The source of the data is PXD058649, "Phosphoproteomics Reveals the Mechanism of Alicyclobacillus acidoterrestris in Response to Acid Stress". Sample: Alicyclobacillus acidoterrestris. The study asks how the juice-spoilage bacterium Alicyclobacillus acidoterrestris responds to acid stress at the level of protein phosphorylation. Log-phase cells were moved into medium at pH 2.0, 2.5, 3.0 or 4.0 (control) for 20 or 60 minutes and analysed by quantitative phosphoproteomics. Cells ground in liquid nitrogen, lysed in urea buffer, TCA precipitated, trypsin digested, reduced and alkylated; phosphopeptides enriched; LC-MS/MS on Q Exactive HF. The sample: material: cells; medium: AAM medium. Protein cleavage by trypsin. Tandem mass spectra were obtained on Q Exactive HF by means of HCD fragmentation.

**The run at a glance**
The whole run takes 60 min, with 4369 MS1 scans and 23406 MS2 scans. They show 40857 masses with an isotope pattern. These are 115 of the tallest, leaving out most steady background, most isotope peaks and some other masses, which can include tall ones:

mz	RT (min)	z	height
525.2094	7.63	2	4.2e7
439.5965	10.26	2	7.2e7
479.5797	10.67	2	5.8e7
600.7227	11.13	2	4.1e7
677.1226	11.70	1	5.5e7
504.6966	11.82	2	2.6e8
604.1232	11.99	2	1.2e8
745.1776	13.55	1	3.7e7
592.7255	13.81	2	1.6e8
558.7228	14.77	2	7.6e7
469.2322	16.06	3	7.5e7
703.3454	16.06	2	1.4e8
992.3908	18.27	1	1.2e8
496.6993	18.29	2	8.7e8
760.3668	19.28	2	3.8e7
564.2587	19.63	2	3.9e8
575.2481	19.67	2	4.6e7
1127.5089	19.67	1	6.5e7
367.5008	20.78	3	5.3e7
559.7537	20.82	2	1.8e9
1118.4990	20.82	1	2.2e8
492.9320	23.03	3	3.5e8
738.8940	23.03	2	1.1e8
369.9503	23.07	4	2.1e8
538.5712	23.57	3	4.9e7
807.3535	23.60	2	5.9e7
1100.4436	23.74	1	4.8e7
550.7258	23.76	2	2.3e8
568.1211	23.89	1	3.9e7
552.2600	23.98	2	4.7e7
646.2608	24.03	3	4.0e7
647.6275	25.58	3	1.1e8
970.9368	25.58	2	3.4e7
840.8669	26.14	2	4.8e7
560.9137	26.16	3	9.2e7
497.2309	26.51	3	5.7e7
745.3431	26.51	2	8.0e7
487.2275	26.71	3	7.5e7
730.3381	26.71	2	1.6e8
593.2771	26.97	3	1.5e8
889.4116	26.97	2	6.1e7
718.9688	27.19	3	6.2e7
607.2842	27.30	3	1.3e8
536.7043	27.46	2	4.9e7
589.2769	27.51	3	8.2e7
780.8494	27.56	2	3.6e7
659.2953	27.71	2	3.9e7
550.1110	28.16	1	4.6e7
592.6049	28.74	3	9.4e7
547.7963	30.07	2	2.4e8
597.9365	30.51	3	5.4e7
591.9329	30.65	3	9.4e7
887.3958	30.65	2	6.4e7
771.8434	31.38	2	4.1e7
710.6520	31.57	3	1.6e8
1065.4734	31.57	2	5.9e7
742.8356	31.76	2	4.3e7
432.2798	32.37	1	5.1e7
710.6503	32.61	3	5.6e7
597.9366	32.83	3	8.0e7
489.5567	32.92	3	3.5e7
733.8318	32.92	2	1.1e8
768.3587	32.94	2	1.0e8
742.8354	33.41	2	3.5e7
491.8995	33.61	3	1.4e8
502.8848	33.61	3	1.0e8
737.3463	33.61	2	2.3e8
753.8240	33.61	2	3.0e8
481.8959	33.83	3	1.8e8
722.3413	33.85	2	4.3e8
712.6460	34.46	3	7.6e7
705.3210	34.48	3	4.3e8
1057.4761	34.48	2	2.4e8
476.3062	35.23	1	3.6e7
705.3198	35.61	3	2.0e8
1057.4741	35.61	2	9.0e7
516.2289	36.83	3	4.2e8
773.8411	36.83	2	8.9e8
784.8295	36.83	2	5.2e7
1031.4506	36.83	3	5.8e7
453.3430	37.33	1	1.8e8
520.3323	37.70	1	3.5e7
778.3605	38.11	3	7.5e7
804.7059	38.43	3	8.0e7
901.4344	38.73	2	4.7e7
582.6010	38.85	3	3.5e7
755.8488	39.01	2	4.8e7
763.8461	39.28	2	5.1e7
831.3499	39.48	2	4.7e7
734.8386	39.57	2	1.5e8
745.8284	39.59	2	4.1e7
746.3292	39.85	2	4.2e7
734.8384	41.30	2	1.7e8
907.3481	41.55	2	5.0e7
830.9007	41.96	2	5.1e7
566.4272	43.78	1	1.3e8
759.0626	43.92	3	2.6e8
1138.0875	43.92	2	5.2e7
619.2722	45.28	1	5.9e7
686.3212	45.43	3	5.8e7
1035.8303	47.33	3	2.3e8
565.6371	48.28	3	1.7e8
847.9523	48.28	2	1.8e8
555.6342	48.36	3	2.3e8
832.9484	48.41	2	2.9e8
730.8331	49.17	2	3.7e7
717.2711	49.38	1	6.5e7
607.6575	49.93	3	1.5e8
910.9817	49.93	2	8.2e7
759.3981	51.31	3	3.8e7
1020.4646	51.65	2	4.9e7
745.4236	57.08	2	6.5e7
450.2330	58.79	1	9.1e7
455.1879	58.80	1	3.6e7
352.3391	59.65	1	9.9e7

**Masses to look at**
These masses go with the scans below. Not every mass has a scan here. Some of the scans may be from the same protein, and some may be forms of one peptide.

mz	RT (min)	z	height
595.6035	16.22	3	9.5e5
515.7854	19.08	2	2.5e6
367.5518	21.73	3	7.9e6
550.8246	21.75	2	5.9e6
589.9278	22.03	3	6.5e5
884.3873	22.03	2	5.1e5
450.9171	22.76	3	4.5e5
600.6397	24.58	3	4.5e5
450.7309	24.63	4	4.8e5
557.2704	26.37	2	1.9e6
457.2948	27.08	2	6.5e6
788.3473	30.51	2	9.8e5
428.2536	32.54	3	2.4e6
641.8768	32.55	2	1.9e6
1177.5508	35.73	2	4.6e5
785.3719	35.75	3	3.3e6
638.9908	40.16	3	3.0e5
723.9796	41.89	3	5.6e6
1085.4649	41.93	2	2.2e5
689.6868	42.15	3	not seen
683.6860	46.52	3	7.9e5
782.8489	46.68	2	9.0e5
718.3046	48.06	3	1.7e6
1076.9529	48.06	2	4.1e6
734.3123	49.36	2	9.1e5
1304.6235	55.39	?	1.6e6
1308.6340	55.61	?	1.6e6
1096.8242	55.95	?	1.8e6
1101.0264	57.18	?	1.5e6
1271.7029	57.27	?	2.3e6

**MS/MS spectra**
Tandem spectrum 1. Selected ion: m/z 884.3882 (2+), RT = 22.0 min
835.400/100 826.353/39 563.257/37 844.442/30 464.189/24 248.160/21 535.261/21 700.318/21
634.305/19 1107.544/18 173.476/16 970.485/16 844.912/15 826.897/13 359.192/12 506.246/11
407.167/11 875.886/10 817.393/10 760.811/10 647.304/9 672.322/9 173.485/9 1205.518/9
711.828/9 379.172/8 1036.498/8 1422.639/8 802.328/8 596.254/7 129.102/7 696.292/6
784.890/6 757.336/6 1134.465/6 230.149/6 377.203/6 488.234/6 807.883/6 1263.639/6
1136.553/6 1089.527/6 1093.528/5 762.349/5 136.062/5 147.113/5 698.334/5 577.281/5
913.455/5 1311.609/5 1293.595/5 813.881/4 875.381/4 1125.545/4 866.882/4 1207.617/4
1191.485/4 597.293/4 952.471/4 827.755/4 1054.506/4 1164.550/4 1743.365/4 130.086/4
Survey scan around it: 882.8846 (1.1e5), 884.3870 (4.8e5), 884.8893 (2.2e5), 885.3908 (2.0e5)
Candidate: [Gln->pyro-Glu]-QGTHGVHGS[Phospho]PLGAEETK, near certain, 99%
Fragment matches: y1-H2O (129.102) | y1-NH3 (130.086) | y1 (147.113) | y2-H2O (230.149) | y2 (248.160) | y3-H2O (359.192) | y3 (377.203) | b8^2 (379.172) | b4 (407.167) | b5 (464.189) | y4-H2O (488.234) | y4 (506.246) | a6 (535.261) | b6 (563.257) | y5 (577.281) | b12^2 (596.254) | y6 (634.305) | b14-H3PO4^2 (647.304) | a7 (672.322) | b14^2 (696.292) | b7 (700.318) | b15-H3PO4^2 (711.828) | b8 (757.336) | b15^2 (760.811) | b16-H3PO4^2 (762.349) | b16-H2O^2 (802.328) | b9-H3PO4 (826.353) | prec-H3PO4^2 (835.400) | y8 (844.442) | prec-H2O^2 (875.381) | y9-H3PO4 (913.455) | y10-H3PO4 (970.485) | b11-H3PO4 (1036.498) | y11-H3PO4 (1107.544) | b11 (1134.465) | b13-H3PO4 (1164.550) | b12 (1191.485) | y11 (1205.518) | y13-H3PO4 (1263.639) | b14-H3PO4 (1293.595) | b15-H3PO4 (1422.639)

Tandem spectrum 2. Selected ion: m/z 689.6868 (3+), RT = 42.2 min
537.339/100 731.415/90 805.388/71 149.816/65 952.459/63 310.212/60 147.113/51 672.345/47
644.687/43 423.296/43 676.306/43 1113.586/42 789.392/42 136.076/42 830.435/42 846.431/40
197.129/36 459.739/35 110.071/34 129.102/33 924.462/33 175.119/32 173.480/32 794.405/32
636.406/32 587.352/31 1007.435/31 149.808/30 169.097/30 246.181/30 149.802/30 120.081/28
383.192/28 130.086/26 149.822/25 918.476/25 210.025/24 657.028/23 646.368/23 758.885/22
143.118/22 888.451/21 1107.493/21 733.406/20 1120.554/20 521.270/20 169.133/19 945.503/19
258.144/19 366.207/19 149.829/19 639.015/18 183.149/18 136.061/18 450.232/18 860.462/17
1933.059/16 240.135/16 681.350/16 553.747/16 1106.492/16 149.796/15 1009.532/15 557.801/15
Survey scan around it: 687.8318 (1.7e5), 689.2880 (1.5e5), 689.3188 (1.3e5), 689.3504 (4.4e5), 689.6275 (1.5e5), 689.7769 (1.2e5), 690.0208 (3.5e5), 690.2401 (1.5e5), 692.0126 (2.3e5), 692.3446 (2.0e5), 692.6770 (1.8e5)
Candidate: RISDM[Oxidation]GLYPAVDPLASTSR via the M+2 peak, near certain, 99%
Fragment matches: immonium Y (136.076) | y1 (175.119) | y7^2 (366.207) | int PAVD (383.192) | y4 (450.232) | y5 (521.270) | b6 (676.306) | y7 (731.415) | b7 (789.392) | y8 (846.431) | a8 (924.462) | y9 (945.503) | b8 (952.459) | y11 (1113.586) | b10 (1120.554)

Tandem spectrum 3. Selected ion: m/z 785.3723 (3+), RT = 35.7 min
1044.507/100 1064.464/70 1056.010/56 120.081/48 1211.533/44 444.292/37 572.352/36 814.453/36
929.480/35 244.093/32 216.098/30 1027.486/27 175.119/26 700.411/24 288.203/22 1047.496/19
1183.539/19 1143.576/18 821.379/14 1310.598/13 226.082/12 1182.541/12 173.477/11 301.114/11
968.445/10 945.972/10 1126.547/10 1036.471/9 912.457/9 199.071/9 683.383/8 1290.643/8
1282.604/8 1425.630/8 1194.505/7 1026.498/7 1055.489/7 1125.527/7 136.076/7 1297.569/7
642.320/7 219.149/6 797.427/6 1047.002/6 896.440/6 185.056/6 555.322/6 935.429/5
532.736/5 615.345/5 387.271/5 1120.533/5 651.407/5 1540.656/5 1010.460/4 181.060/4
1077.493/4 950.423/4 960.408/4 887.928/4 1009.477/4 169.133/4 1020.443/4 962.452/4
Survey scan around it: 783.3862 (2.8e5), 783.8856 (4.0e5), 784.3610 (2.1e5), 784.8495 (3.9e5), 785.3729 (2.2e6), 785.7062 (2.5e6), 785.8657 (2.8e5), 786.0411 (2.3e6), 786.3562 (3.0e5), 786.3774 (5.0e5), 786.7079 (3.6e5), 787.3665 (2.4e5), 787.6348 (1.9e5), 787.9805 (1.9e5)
Candidate: NEGYVRDTEFVDDNQQGVIR, near certain, 99%
Fragment matches: immonium F (120.081) | immonium Y (136.076) | y1 (175.119) | a2 (216.098) | b2-H2O (226.082) | b2 (244.093) | y2 (288.203) | b3 (301.114) | y3 (387.271) | y4 (444.292) | b9^2 (532.736) | y5-NH3 (555.322) | y5 (572.352) | y6-NH3 (683.383) | y6 (700.411) | y7-NH3 (797.427) | y7 (814.453) | y15-NH3^2 (887.928) | y15^2 (896.440) | y8-NH3 (912.457) | y8 (929.480) | b8 (935.429) | y16^2 (945.972) | y9-H2O (1026.498) | a9 (1036.471) | y9 (1044.507) | y18-H2O^2 (1047.002) | y18-NH3^2 (1047.496) | y18^2 (1056.010) | b9 (1064.464) | y19^2 (1120.533) | y10-NH3 (1126.547) | y10 (1143.576) | a10 (1183.539) | b10-NH3 (1194.505) | b10 (1211.533) | a11 (1282.604) | y11 (1290.643) | b11 (1310.598) | b12 (1425.630) | b13 (1540.656)

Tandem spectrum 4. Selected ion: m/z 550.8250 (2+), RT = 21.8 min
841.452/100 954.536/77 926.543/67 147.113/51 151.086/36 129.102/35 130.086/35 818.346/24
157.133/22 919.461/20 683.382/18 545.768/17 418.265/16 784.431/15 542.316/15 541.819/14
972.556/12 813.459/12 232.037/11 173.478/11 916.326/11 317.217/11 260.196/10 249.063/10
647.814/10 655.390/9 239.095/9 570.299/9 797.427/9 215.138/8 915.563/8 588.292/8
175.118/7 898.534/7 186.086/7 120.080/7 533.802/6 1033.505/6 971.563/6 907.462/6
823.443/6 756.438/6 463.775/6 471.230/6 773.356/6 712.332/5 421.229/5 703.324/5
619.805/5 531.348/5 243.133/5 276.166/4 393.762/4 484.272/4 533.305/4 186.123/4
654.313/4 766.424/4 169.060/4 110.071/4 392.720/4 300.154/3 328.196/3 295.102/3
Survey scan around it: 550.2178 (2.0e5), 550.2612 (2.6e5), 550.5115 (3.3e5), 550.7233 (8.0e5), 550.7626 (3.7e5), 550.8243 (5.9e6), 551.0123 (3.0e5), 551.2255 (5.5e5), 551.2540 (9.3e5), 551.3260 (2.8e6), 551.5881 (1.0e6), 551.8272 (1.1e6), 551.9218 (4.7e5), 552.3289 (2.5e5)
Candidate: GQERVITGLK, near certain, 99%
Fragment matches: y1-H2O (129.102) | y1-NH3 (130.086) | y1 (147.113) | b2-NH3 (169.060) | b2 (186.086) | int IT (215.138) | y2 (260.196) | y3 (317.217) | b7^2 (392.720) | y7^2 (393.762) | y4 (418.265) | b8^2 (421.229) | b4 (471.230) | y5 (531.348) | prec-H2O^2 (541.819) | prec-NH3^2 (542.316) | b5 (570.299) | a6 (655.390) | b6 (683.382) | a7 (756.438) | b7-H2O (766.424) | b7 (784.431) | a8 (813.459) | b8-H2O (823.443) | b8 (841.452) | y8-NH3 (898.534) | y8 (915.563) | a9 (926.543) | b9 (954.536)

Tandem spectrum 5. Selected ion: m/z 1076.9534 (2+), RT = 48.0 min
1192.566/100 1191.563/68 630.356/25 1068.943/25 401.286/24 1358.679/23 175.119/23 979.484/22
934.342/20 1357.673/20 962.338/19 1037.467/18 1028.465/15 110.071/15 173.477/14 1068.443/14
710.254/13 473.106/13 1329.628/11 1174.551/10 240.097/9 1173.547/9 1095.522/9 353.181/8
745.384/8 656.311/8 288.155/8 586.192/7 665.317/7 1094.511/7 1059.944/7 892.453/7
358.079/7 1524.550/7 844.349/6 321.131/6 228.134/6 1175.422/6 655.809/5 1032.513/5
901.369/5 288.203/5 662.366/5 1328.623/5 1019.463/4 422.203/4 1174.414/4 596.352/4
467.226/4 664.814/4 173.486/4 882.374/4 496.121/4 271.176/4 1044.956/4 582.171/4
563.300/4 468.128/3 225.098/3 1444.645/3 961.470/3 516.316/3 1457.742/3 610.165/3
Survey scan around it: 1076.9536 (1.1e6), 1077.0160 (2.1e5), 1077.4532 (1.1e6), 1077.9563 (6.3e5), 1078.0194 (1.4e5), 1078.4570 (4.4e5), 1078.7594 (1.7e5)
Candidate: [Gln->pyro-Glu]-QQLNY[Phospho]DHPDSFDNDLLR, near certain, 99%
Fragment matches: immonium H (110.071) | y1 (175.119) | int LN (228.134) | b2 (240.097) | y2-NH3 (271.176) | y2 (288.203) | b3 (353.181) | int NY[Phospho] (358.079) | y3 (401.286) | b4 (467.226) | int NY[Phospho]D (473.106) | int Y[Phospho]DH (496.121) | y4 (516.316) | int LNY[Phospho]D (586.192) | int NY[Phospho]DH (610.165) | y5 (630.356) | y11-H2O^2 (655.809) | y11-H2O^2 iso1 (656.311) | y11^2 (664.814) | b5 (710.254) | y6 (745.384) | y7 (892.453) | a7 (934.342) | y8-H2O (961.470) | b7 (962.338) | y8 (979.484) | prec-NH3^2 (1068.443) | prec-NH3^2 iso1 (1068.943) | y9 (1094.511) | y9 iso1 (1095.522) | y10-H2O (1173.547) | b9 (1174.414) | y10-H2O iso1 (1174.551) | b9 iso1 (1175.422) | y10 (1191.563) | y10 iso1 (1192.566) | y11 (1328.623)

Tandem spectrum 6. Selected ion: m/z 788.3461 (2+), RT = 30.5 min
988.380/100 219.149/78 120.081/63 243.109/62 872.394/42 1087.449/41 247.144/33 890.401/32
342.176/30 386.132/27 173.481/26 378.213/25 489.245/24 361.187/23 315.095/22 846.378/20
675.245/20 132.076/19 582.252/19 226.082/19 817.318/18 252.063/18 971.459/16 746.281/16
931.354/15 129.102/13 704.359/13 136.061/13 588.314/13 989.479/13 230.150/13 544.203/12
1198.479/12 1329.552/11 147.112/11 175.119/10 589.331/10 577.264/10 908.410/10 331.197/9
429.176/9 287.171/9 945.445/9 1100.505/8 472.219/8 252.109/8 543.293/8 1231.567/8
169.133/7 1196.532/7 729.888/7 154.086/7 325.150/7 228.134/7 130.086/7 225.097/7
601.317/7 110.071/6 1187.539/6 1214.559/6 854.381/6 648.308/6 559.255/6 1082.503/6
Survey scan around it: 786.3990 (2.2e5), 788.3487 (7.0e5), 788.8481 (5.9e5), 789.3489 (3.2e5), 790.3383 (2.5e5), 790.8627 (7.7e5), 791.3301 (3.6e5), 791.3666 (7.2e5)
Candidate: FVNQVGNAAMDTT[Phospho]K, likely, 75%; FVNQVGNAAMDT[Phospho]TK, long shot, 25%
The doubt is over which residue is modified.
Fragment matches, taking the likeliest candidate: immonium F (120.081) | y1-H2O (129.102) | y1-NH3 (130.086) | y1 (147.112) | a2 (219.149) | int QV (228.134) | y2-H3PO4 (230.150) | int NQ (243.109) | b2 (247.144) | y3-H3PO4 (331.197) | int VNQ (342.176) | b3 (361.187) | y3 (429.176) | b4-NH3 (472.219) | b4 (489.245) | y4 (544.203) | y5-H3PO4 (577.264) | b5 (588.314) | y6-H3PO4 (648.308) | y5 (675.245) | y6 (746.281) | y7 (817.318) | y9-H3PO4 (890.401) | y8 (931.354) | y9 (988.380) | y10-H3PO4 (989.479) | y10 (1087.449) | y11-NH3 (1198.479) | y12-H3PO4 (1231.567) | y12 (1329.552)

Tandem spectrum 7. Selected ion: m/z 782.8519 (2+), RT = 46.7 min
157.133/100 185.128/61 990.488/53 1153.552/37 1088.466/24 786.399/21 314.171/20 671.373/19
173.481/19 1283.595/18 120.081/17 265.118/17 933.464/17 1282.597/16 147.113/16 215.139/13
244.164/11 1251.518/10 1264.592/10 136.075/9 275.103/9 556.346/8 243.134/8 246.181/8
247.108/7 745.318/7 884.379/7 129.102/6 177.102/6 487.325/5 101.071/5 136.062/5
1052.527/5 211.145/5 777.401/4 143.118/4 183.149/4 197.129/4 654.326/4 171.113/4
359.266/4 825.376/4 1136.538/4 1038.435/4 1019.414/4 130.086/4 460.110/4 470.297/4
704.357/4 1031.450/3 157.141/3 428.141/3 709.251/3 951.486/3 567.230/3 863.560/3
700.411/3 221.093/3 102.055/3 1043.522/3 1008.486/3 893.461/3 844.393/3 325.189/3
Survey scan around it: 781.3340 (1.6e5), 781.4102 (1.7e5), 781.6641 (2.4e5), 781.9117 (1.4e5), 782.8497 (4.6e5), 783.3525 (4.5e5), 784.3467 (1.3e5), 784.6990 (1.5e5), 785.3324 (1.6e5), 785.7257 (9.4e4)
Candidate: AIEYGFDDS[Phospho]QIVK, near certain, 99%
Fragment matches: immonium Q (101.071) | immonium E (102.055) | immonium F (120.081) | y1-H2O (129.102) | y1-NH3 (130.086) | immonium Y (136.075) | y1 (147.113) | a2 (157.133) | b2 (185.128) | int IE-CO (215.139) | int YG (221.093) | int IE (243.134) | y2 (246.181) | b3 (314.171) | y3 (359.266) | y4-NH3 (470.297) | y4 (487.325) | y5-H3PO4 (556.346) | y5 (654.326) | y6-H3PO4 (671.373) | y7-H3PO4 (786.399) | y7 (884.379) | y8-H3PO4 (933.464) | y9-H3PO4 (990.488) | y8 (1031.450) | y9 (1088.466) | y10-H3PO4 (1153.552) | y10 (1251.518) | y11-H3PO4 (1282.597) | y11-H3PO4 iso1 (1283.595)

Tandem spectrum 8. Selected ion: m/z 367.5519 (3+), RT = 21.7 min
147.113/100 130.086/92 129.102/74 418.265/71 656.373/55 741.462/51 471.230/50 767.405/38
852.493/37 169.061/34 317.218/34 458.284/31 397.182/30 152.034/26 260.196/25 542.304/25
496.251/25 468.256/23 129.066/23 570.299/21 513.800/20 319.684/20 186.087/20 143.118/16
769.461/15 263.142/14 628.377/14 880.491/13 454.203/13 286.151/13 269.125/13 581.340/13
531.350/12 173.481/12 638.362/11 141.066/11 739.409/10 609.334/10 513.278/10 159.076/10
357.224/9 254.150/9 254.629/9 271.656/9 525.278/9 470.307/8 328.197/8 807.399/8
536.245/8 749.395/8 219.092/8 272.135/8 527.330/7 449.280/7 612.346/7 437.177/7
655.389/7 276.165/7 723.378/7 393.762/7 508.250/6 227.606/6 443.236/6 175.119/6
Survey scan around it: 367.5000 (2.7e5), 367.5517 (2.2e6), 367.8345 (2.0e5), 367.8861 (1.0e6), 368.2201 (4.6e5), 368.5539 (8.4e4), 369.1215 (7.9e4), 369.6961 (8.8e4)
Same neutral mass as scan 4, at another charge and at about the same time. The peaks in common include that scan's b4, b5, y1, y2, y3, y4, y5 and y7^2.
Candidate: GQERVITGLK, near certain, 99%
Fragment matches: y1-H2O (129.102) | y1-NH3 (130.086) | int TG-H2O (141.066) | y1 (147.113) | int TG (159.076) | b2-NH3 (169.061) | b2 (186.087) | b4-NH3^2 (227.606) | y2 (260.196) | int ER (286.151) | y3 (317.218) | y7^2 (393.762) | y4 (418.265) | a4 (443.236) | y8-H2O^2 (449.280) | b4-NH3 (454.203) | y8^2 (458.284) | int RVIT (470.307) | b4 (471.230) | int QERV (513.278) | y9-NH3^2 (513.800) | y5 (531.350) | a5 (542.304) | b5 (570.299) | b7-NH3 (767.405)

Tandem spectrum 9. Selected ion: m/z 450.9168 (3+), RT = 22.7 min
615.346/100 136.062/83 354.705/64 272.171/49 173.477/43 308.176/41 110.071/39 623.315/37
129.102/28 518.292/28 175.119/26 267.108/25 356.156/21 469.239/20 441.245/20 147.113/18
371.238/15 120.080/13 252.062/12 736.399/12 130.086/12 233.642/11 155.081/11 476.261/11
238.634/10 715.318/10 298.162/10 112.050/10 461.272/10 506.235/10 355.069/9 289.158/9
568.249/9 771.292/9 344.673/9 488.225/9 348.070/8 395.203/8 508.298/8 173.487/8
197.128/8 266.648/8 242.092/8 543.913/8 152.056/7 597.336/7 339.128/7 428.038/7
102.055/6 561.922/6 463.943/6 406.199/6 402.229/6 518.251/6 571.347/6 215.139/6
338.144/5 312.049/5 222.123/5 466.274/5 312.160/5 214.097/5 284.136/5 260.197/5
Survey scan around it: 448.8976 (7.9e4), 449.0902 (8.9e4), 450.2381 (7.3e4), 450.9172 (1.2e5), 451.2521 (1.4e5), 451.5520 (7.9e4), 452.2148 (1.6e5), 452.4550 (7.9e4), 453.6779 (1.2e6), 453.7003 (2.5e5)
Candidate: HEKVEIPGSNIK, near certain, 99%
Fragment matches: immonium E (102.055) | immonium H (110.071) | y1-H2O (129.102) | y1-NH3 (130.086) | y1 (147.113) | b4-H2O^2 (238.634) | y2 (260.197) | b2 (267.108) | y6^2 (308.176) | b5^2 (312.160) | int PGSN (356.156) | b3 (395.203) | y4 (461.272) | int PGSNI (469.239) | b4-H2O (476.261) | y5 (518.292) | y6-H2O (597.336) | y6 (615.346) | b5 (623.315) | b6 (736.399)

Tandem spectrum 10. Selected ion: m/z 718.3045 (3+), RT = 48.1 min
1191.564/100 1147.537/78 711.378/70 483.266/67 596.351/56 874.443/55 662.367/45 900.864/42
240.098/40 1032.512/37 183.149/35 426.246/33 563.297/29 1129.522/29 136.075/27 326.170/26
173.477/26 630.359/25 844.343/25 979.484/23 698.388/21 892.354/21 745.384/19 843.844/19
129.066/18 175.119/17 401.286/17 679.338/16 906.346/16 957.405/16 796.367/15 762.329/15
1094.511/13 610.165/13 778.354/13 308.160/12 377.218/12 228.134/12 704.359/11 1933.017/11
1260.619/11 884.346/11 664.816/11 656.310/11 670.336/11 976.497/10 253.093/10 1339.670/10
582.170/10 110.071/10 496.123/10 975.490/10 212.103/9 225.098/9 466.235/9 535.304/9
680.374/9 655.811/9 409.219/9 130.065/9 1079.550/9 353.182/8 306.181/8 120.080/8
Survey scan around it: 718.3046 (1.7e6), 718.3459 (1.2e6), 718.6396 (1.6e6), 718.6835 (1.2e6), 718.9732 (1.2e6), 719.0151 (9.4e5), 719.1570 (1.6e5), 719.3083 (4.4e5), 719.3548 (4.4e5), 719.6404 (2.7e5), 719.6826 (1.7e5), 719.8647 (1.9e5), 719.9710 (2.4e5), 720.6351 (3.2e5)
Same neutral mass as scan 5, in a different charge state and at about the same time. The peaks in common include that scan's y1, y3, y5, y6, y8, y9, y10 and y11^2.
Candidate: [Gln->pyro-Glu]-QQLNY[Phospho]DHPDSFDNDLLR, near certain, 99%
Fragment matches: immonium H (110.071) | immonium F (120.080) | immonium Y (136.075) | y1 (175.119) | a2 (212.103) | b2 (240.098) | b3 (353.182) | y3 (401.286) | int Y[Phospho]DH (496.123) | int NY[Phospho]DH (610.165) | y5 (630.359) | y11-H2O^2 (655.811) | y11-H2O^2 iso1 (656.310) | y11^2 (664.816) | y6 (745.384) | y13^2 (843.844) | y13^2 iso1 (844.343) | y7-H2O (874.443) | y14-NH3^2 (892.354) | y14^2 (900.864) | y15^2 (957.405) | y8 (979.484) | y9 (1094.511) | y10 (1191.564)

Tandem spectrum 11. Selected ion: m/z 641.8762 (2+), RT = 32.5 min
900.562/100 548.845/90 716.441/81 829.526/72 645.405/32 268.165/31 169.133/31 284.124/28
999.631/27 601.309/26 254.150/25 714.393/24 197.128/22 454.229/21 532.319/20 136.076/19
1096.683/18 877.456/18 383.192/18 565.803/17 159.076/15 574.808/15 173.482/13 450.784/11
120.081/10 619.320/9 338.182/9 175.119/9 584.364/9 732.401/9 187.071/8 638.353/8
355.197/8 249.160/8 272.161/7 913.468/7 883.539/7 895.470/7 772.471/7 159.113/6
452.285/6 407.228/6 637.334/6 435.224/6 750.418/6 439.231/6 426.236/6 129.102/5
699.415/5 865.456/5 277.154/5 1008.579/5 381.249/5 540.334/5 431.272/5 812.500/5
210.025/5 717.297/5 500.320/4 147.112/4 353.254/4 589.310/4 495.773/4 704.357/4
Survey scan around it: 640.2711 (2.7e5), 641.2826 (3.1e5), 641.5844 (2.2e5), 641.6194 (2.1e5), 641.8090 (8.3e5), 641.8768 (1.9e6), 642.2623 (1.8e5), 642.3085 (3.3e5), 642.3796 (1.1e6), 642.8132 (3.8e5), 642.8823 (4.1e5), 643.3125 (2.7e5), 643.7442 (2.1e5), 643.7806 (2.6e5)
Candidate: DAPVALALTRQK, near certain, 99%
Fragment matches: y1-H2O (129.102) | y1 (147.112) | a2 (159.076) | int PV-CO (169.133) | b2 (187.071) | int PV (197.128) | int APV (268.165) | b3 (284.124) | a4 (355.197) | int PVAL (381.249) | b4 (383.192) | a5 (426.236) | y3 (431.272) | y8^2 (450.784) | int PVALA (452.285) | b5 (454.229) | y9^2 (500.320) | y4 (532.319) | y10-NH3^2 (540.334) | y10^2 (548.845) | y11^2 (584.364) | b7 (638.353) | y5 (645.405) | y6-NH3 (699.415) | y6 (716.441) | y7-NH3 (812.500) | y7 (829.526) | y8-NH3 (883.539) | y8 (900.562) | y9 (999.631) | b10 (1008.579) | y10 (1096.683)

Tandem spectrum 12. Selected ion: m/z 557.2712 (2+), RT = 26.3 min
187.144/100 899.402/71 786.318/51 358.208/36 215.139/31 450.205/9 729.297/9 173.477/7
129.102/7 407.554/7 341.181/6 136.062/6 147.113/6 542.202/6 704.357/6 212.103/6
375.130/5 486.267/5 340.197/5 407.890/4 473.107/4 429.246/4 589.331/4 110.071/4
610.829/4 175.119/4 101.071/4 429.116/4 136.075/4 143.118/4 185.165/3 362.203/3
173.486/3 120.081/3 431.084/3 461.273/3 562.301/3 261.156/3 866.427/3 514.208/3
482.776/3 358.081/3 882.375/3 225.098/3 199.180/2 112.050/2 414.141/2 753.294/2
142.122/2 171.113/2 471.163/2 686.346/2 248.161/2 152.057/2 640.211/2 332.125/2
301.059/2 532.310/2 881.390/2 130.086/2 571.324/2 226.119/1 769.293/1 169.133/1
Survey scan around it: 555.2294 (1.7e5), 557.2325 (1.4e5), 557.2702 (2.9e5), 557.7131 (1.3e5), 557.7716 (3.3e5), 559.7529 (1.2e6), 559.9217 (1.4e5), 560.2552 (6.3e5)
Candidate: TIIGY[Phospho]GAPNK, near certain, 99%
Fragment matches: y1-H2O (129.102) | y1-NH3 (130.086) | immonium Y (136.075) | int IG-CO (143.118) | y1 (147.113) | int IG (171.113) | a2 (187.144) | int PN (212.103) | b2 (215.139) | int GAP (226.119) | y2 (261.156) | int GY[Phospho] (301.059) | y3-H2O (340.197) | y3-NH3 (341.181) | int GY[Phospho]G (358.081) | y3 (358.208) | int IGY[Phospho] (414.141) | int GY[Phospho]GA (429.116) | y4 (429.246) | y8^2 (450.205) | int IGY[Phospho]G (471.163) | y5 (486.267) | y6 (729.297) | y7-NH3 (769.293) | y7 (786.318) | y8-NH3 (882.375) | y8 (899.402)

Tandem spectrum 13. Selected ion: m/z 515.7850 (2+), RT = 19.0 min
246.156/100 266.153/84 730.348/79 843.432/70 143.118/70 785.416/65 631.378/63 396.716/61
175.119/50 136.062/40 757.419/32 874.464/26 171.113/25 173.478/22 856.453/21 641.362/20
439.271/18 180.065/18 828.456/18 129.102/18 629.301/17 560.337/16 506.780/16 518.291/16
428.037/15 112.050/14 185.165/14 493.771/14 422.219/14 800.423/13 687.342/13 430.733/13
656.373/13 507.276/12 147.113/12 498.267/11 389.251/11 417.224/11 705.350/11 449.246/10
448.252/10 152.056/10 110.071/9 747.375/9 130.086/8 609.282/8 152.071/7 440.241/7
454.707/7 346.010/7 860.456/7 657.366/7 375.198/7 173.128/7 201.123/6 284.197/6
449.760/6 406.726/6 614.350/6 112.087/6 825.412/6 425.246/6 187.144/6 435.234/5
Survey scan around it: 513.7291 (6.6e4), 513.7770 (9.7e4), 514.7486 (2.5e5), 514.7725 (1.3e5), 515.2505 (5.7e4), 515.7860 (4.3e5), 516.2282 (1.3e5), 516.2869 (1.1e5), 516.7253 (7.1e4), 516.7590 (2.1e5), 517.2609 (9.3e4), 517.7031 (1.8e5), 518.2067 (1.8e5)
Candidate: GILTDREAR, near certain, 99%
Fragment matches: immonium R-NH3 (112.087) | a2 (143.118) | b2 (171.113) | y1 (175.119) | y2 (246.156) | y4^2 (266.153) | b3 (284.197) | y3 (375.198) | y7-NH3^2 (422.219) | y7^2 (430.733) | prec-H2O^2 (506.780) | prec-NH3^2 (507.276) | y5-NH3 (629.301) | b6 (656.373) | y6-NH3 (730.348) | y6 (747.375) | a7 (757.419) | b7 (785.416) | a8 (828.456) | y7-NH3 (843.432) | b8 (856.453) | y7 (860.456)

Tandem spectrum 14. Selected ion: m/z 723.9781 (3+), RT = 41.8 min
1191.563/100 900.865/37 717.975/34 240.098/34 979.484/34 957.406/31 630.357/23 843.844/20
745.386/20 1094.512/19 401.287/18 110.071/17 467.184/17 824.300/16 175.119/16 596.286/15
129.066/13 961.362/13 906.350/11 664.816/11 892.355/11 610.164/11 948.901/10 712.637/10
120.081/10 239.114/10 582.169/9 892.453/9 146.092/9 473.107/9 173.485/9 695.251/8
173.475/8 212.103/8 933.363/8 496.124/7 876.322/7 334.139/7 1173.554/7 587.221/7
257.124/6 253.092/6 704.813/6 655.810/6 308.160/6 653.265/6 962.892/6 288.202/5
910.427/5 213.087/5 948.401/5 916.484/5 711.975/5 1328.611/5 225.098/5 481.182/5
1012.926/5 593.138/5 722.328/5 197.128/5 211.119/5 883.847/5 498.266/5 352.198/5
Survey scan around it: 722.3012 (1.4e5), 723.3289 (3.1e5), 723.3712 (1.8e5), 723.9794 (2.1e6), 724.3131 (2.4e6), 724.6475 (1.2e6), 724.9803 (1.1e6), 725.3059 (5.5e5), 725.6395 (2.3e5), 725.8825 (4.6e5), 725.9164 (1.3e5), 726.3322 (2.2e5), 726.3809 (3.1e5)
Relative to scan 5, the neutral mass is about 17.02 Da heavier. The peaks in common include that scan's y5, y6, y7, y8, y9, y10, y11 and y11^2. Moved by the same mass: scan 5's b2 to 257.124.
Candidate: QQLNY[Phospho]DHPDSFDNDLLR, near certain, 99%
Fragment matches: immonium H (110.071) | immonium F (120.081) | y1 (175.119) | int PD (213.087) | int DH-CO (225.098) | b2-H2O (239.114) | b2-NH3 (240.098) | int DH (253.092) | b2 (257.124) | y2 (288.202) | b3-H2O (352.198) | y3 (401.287) | int NY[Phospho]D (473.107) | b7-H2O^2 (481.182) | int Y[Phospho]DH (496.124) | b9-H2O^2 (587.221) | y10^2 (596.286) | int NY[Phospho]DH (610.164) | y5 (630.357) | y11-H2O^2 (655.810) | y11^2 (664.816) | prec-H2O^3 (717.975) | y12^2 (722.328) | y6 (745.386) | b6-H2O (824.300) | y13^2 (843.844) | b14-H2O^2 (876.322) | y14-NH3^2 (892.355) | y7 (892.453) | y14^2 (900.865) | b15-NH3^2 (933.363) | y15-H2O^2 (948.401) | y15-NH3^2 (948.901) | y15^2 (957.406) | b7-H2O (961.362) | y8 (979.484) | y16-NH3^2 (1012.926) | y9 (1094.512) | y10-H2O (1173.554) | y10 (1191.563) | y11 (1328.611)

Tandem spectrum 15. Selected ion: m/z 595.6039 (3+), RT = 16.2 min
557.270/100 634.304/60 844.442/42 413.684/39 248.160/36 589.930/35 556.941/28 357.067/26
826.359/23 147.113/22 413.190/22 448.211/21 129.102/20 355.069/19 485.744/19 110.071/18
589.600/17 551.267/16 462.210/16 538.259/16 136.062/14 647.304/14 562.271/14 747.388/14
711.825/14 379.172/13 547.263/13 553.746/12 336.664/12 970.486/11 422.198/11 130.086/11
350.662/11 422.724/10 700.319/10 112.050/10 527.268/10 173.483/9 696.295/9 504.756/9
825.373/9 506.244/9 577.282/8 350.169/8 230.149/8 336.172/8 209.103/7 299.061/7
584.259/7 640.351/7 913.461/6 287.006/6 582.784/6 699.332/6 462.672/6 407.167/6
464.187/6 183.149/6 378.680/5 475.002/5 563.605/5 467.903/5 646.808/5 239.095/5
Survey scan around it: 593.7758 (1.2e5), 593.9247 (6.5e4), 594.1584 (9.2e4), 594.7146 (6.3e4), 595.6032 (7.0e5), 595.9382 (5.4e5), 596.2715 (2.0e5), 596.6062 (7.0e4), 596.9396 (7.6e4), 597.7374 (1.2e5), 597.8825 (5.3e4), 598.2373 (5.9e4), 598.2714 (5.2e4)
Against scan 1, the neutral mass is about 17.03 Da heavier. Recurring here: scan 1's y1, y2, y4, y5, y6 and y8.
Candidate: QGTHGVHGS[Phospho]PLGAEETK, near certain, 99%
Fragment matches: immonium H (110.071) | y1-H2O (129.102) | y1-NH3 (130.086) | y1 (147.113) | y2-H2O (230.149) | y2 (248.160) | b7-H2O^2 (350.169) | b7-NH3^2 (350.662) | b8-H2O^2 (378.680) | b8-NH3^2 (379.172) | b4-NH3 (407.167) | b9-H3PO4^2 (422.198) | y8^2 (422.724) | b9-NH3^2 (462.672) | b5-NH3 (464.187) | y10-H3PO4^2 (485.744) | y4 (506.244) | b11-H3PO4^2 (527.268) | b6-H2O (562.271) | y5 (577.282) | prec-H2O^3 (589.600) | prec-NH3^3 (589.930) | y6 (634.304) | b14-NH3^2 (696.295) | b7-H2O (699.332) | b7-NH3 (700.319) | y7 (747.388) | y8 (844.442) | y9-H3PO4 (913.461) | y10-H3PO4 (970.486)

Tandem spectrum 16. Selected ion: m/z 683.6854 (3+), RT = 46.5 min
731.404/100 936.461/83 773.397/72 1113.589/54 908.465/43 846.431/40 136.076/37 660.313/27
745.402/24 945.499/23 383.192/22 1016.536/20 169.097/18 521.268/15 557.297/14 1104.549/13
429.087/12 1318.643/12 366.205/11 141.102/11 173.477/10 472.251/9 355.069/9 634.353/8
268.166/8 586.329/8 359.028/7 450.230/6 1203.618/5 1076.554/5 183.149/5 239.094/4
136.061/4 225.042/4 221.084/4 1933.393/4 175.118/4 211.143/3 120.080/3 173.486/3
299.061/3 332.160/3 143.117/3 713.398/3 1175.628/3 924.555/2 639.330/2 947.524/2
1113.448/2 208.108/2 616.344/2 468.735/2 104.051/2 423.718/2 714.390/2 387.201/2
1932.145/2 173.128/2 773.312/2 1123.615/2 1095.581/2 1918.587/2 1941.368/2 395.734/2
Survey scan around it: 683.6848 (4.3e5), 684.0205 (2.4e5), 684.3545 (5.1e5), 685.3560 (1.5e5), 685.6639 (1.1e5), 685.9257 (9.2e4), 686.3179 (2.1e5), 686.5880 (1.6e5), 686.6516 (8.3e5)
Candidate: RISDMGLYPAVDPLASTSR, near certain, 99%
Fragment matches: immonium M (104.051) | immonium Y (136.076) | int PA-CO (141.102) | int PA (169.097) | y1 (175.118) | int PL-CO (183.149) | int PL (211.143) | int PAV (268.166) | int YPA (332.160) | y7^2 (366.205) | int PAVD (383.192) | b7^2 (387.201) | y8^2 (423.718) | y4 (450.230) | b8^2 (468.735) | b4 (472.251) | y5 (521.268) | y11^2 (557.297) | y6-H2O (616.344) | y6 (634.353) | b6 (660.313) | y7-H2O (713.398) | y7 (731.404) | a7 (745.402) | b7 (773.397) | y8 (846.431) | a8 (908.465) | b8 (936.461) | y9 (945.499) | y10 (1016.536) | a10 (1076.554) | y11-H2O (1095.581) | b10 (1104.549) | y11 (1113.589) | a11 (1175.628) | b11 (1203.618) | b12 (1318.643)

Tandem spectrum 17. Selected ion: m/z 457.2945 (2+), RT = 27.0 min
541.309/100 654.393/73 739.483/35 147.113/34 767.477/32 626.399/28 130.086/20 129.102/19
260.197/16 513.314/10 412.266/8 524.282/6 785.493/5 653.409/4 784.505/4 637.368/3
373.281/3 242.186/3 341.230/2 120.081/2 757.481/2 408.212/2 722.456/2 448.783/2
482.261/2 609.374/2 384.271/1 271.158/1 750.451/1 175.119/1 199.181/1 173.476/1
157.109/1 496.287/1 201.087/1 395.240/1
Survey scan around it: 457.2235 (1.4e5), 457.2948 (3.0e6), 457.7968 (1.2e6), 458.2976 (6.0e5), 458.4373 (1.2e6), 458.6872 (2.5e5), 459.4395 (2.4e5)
Candidate: RAIAEILK, near certain, 99%
Fragment matches: y1-H2O (129.102) | y1-NH3 (130.086) | y1 (147.113) | int AE (201.087) | y2-H2O (242.186) | y2 (260.197) | b5^2 (271.158) | b3 (341.230) | y3 (373.281) | a4 (384.271) | b4-NH3 (395.240) | b4 (412.266) | prec-NH3^2 (448.783) | a5 (513.314) | b5-NH3 (524.282) | b5 (541.309) | a6 (626.399) | b6-NH3 (637.368) | b6 (654.393) | a7 (739.483) | b7-NH3 (750.451) | y7 (757.481) | b7 (767.477)

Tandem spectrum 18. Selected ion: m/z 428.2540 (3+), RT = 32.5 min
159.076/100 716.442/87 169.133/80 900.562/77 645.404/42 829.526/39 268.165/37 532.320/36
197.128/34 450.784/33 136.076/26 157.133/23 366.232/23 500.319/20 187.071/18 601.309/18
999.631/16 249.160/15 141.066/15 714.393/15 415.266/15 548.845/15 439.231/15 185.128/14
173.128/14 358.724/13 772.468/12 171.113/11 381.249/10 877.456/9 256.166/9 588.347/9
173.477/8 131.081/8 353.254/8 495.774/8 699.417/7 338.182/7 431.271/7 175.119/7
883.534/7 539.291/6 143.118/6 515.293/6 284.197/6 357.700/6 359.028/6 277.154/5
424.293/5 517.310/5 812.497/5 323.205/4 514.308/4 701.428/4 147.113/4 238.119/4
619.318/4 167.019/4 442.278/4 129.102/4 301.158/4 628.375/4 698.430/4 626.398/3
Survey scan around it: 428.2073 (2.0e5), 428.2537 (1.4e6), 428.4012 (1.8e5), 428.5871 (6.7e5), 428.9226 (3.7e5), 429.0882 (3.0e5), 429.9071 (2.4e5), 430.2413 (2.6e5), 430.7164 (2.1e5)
The same neutral mass as scan 11, at another charge and at about the same time. Shared peaks include that scan's y5, y6, y7, y8, y8^2, y9, y9^2 and y10^2.
Candidate: DAPVALALTRQK, near certain, 99%
Fragment matches: y1-H2O (129.102) | int VA-CO (143.118) | y1 (147.113) | int AL-CO (157.133) | a2 (159.076) | int PV-CO (169.133) | int VA (171.113) | int AL (185.128) | b2 (187.071) | int PV (197.128) | int ALA (256.166) | int APV (268.165) | int VAL (284.197) | y5^2 (323.205) | y6^2 (358.724) | y10^3 (366.232) | int PVAL (381.249) | y7^2 (415.266) | y3 (431.271) | int ALTR (442.278) | y8^2 (450.784) | y9^2 (500.319) | y4-H2O (514.308) | y4-NH3 (515.293) | y4 (532.320) | y10^2 (548.845) | y5-NH3 (628.375) | y5 (645.404) | y6-H2O (698.430) | y6-NH3 (699.417) | y6 (716.442) | y7-NH3 (812.497) | y7 (829.526) | y8-NH3 (883.534) | y8 (900.562) | y9 (999.631)

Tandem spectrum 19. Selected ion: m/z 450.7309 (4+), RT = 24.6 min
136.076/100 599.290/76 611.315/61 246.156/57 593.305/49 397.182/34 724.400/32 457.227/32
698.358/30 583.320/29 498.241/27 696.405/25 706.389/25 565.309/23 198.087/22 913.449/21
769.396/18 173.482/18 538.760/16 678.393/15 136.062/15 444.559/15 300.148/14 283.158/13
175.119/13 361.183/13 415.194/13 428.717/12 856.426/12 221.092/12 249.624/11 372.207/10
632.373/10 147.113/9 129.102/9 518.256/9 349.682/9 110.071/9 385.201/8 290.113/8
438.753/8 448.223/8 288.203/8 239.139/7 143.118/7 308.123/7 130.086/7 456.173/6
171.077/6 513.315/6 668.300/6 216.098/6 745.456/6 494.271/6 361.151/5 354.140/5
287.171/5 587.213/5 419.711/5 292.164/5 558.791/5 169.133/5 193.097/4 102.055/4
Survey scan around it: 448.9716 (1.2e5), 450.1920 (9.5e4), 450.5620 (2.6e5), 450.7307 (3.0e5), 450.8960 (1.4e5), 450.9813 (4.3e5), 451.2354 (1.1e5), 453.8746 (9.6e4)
Candidate: EERPVIYGSAVTHDAR, near certain, 99%
Fragment matches: a1 (102.055) | immonium H (110.071) | immonium Y (136.076) | y1 (175.119) | int YG-CO (193.097) | int GSA-H2O (198.087) | int GSA (216.098) | int YG (221.092) | y2 (246.156) | y4^2 (249.624) | int YGS-H2O (290.113) | y5^2 (300.148) | int YGS (308.123) | y6^2 (349.682) | int THD (354.140) | y3 (361.183) | y7^2 (385.201) | b3-H2O (397.182) | b3 (415.194) | y8-H2O^2 (419.711) | y8^2 (428.717) | y9-H2O^2 (448.223) | y9^2 (457.227) | y4 (498.241) | y10^2 (538.760) | a5 (583.320) | b5-H2O (593.305) | y5 (599.290) | b5 (611.315) | a6 (696.405) | y6 (698.358) | b6-H2O (706.389) | b6 (724.400) | y7 (769.396) | y8 (856.426) | y9 (913.449)

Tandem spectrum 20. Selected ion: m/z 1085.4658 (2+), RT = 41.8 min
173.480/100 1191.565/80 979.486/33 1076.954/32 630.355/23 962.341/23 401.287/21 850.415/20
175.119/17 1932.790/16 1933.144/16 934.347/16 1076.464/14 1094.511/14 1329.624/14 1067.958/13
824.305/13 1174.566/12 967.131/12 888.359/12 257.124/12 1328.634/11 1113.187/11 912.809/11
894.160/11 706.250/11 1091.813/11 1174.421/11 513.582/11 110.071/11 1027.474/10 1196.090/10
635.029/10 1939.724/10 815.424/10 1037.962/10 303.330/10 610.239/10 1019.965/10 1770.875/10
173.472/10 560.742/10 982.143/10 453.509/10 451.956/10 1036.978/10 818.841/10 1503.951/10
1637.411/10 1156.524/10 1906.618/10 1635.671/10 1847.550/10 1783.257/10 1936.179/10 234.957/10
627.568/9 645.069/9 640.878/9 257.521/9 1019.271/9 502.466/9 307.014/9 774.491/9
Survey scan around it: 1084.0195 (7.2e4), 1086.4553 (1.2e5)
Same neutral mass as scan 14, at another charge and at about the same time. Shared peaks include that scan's b2, y1, y3, y5, y8, y9, y10 and y11.
Candidate: QQLNY[Phospho]DHPDSFDNDLLR, near certain, 99%
Fragment matches: immonium H (110.071) | y1 (175.119) | b2 (257.124) | y3 (401.287) | y5 (630.355) | b6-H2O (824.305) | b7-NH3 (962.341) | y8 (979.486) | prec-H2O^2 (1076.464) | prec-NH3^2 (1076.954) | y9 (1094.511) | b9-NH3 (1174.421) | y10 (1191.565) | y11 (1328.634)

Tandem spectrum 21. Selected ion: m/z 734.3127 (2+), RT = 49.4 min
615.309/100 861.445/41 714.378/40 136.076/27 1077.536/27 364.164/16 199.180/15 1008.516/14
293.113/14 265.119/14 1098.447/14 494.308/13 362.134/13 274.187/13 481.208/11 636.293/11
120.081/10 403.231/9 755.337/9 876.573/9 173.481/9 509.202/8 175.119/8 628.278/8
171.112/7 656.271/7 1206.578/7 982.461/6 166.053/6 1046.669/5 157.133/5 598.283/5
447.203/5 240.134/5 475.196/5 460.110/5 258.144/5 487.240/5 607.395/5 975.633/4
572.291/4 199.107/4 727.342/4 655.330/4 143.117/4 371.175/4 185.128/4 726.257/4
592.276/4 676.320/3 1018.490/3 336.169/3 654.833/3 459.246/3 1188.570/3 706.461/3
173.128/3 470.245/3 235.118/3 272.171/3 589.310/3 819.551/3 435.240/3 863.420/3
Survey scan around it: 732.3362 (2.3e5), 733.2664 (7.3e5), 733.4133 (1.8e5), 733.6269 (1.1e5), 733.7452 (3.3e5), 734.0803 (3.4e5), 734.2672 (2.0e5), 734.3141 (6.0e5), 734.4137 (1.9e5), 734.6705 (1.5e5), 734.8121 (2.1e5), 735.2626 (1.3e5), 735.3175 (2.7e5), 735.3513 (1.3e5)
Candidate: YES[Phospho]FFVPDEVR, near certain, 99%
Fragment matches: immonium F (120.081) | immonium Y (136.076) | y1 (175.119) | a2 (265.119) | y2 (274.187) | b2 (293.113) | b3-H3PO4 (362.134) | y3 (403.231) | b3 (460.110) | b4-H3PO4 (509.202) | y5-NH3 (598.283) | y5 (615.309) | b5-H3PO4 (656.271) | y6 (714.378) | b6-H3PO4 (755.337) | y7 (861.445) | y8 (1008.516) | y9-H3PO4 (1077.536) | y10-H3PO4 (1206.578)

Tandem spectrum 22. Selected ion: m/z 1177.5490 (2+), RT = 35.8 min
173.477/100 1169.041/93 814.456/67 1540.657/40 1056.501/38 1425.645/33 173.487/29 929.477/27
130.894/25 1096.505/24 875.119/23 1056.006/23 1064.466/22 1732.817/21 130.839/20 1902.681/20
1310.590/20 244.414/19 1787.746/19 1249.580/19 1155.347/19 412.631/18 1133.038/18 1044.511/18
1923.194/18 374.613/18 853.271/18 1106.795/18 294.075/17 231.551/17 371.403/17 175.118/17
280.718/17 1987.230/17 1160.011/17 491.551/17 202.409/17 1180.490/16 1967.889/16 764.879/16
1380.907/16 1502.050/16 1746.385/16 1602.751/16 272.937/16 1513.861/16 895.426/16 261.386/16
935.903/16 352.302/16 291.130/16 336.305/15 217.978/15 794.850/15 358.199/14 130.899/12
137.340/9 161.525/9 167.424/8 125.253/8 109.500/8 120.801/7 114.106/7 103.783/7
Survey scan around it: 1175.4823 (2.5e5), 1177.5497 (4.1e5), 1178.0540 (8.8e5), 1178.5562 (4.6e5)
Same neutral mass as scan 3, in a different charge state and at about the same time. The peaks in common include scan 3's b11, b12, b13, y1, y7, y8, y9 and y18^2.
Candidate: NEGYVRDTEFVDDNQQGVIR, very likely, 90%
Fragment matches: y1 (175.118) | y7 (814.456) | y8 (929.477) | y9 (1044.511) | y18^2 (1056.006) | y18^2 iso1 (1056.501) | b9 (1064.466) | prec-NH3^2 (1169.041) | b11 (1310.590) | b12 (1425.645) | b13 (1540.657)

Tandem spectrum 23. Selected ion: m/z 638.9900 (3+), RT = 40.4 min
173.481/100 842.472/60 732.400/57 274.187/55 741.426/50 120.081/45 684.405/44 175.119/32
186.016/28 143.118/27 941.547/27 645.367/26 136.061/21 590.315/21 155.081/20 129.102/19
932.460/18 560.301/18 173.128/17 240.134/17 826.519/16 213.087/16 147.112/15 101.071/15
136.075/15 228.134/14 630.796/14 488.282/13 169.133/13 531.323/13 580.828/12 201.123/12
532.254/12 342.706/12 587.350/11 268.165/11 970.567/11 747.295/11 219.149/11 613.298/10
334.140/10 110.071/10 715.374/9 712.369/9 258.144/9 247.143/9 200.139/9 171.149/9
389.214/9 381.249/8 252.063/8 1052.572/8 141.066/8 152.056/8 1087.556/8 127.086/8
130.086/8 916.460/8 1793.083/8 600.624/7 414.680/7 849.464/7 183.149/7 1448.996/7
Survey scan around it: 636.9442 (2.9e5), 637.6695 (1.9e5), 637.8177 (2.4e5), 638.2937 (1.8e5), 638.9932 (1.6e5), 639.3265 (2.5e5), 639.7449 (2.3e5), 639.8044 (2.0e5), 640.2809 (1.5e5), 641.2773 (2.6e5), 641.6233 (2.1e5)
Candidate: MSKGY[Phospho]VVQVTGPVVDVR via the M+1 peak, likely, 70%; MS[Phospho]KGYVVQVTGPVVDVR via the M+1 peak, long shot, 30%
The doubt is over which residue is modified.
Fragment matches, taking the likeliest candidate: immonium Q (101.071) | immonium Y (136.075) | y1 (175.119) | int VTG-H2O (240.134) | int VTG (258.144) | y2 (274.187) | y6^2 (342.706) | y3 (389.214) | y4 (488.282) | y5 (587.350) | y6 (684.405) | y7 (741.426) | y8 (842.472) | y9 (941.547) | y10-NH3 (1052.572)

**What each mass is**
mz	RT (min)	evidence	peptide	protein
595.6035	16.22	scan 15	QGTHGVHGS[Phospho]PLGAEETK	tkt
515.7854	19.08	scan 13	GILTDREAR	rpsH
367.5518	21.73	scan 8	GQERVITGLK	rpsH
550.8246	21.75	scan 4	GQERVITGLK	rpsH
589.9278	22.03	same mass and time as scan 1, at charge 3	[Gln->pyro-Glu]-QGTHGVHGS[Phospho]PLGAEETK	tkt
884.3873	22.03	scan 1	[Gln->pyro-Glu]-QGTHGVHGS[Phospho]PLGAEETK	tkt
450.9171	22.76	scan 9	HEKVEIPGSNIK	rpsH
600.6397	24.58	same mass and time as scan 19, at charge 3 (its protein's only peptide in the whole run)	EERPVIYGSAVTHDAR	bshB2 (rests on one peptide)
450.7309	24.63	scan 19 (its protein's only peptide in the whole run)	EERPVIYGSAVTHDAR	bshB2 (rests on one peptide)
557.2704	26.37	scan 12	TIIGY[Phospho]GAPNK	tkt
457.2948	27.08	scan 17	RAIAEILK	rpsH
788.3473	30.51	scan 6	FVNQVGNAAMDTT[Phospho]K (site uncertain)	ABC transporter substrate-binding protein (T0DTB8)
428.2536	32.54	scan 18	DAPVALALTRQK	tkt
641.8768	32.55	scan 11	DAPVALALTRQK	tkt
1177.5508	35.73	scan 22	NEGYVRDTEFVDDNQQGVIR	rpsH
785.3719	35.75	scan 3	NEGYVRDTEFVDDNQQGVIR	rpsH
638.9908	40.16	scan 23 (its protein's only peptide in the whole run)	MSKGY[Phospho]VVQVTGPVVDVR via the M+1 peak (site uncertain)	atpD (rests on one peptide)
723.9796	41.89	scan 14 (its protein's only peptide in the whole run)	QQLNY[Phospho]DHPDSFDNDLLR	udk (rests on one peptide)
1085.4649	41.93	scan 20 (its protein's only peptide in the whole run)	QQLNY[Phospho]DHPDSFDNDLLR	udk (rests on one peptide)
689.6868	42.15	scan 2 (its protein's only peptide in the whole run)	RISDM[Oxidation]GLYPAVDPLASTSR via the M+2 peak	atpD (rests on one peptide)
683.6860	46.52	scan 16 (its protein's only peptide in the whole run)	RISDMGLYPAVDPLASTSR	atpD (rests on one peptide)
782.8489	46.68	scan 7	AIEYGFDDS[Phospho]QIVK	ABC transporter substrate-binding protein (T0DTB8)
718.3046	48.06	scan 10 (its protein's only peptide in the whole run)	[Gln->pyro-Glu]-QQLNY[Phospho]DHPDSFDNDLLR	udk (rests on one peptide)
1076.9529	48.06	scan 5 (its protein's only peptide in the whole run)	[Gln->pyro-Glu]-QQLNY[Phospho]DHPDSFDNDLLR	udk (rests on one peptide)
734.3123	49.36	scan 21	YES[Phospho]FFVPDEVR	tkt
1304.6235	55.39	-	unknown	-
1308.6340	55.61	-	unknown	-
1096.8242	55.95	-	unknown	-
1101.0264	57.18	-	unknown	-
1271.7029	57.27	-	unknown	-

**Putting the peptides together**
- Scans 1, 11, 12, 15, 18 and 21: 4 peptides of Transketolase (tkt, T0BI13). These scans cover residues 248-274, 284-294 and 509-520 of its 663 residues.
- Scans 2, 16 and 23: 2 peptides of ATP synthase subunit beta (atpD, T0BYW2). These scans cover residues 1-17 and 329-347 of its 468 residues.
- Scans 3, 4, 8, 9, 13, 17 and 22: 5 peptides of Small ribosomal subunit protein uS8 (rpsH, T0BPB2). These scans cover residues 22-61, 69-78 and 111-119 of its 132 residues.
- Scans 6 and 7: 2 peptides of ABC transporter substrate-binding protein (K1I37_13065, T0DTB8). These scans cover residues 211-224 and 350-362 of its 572 residues.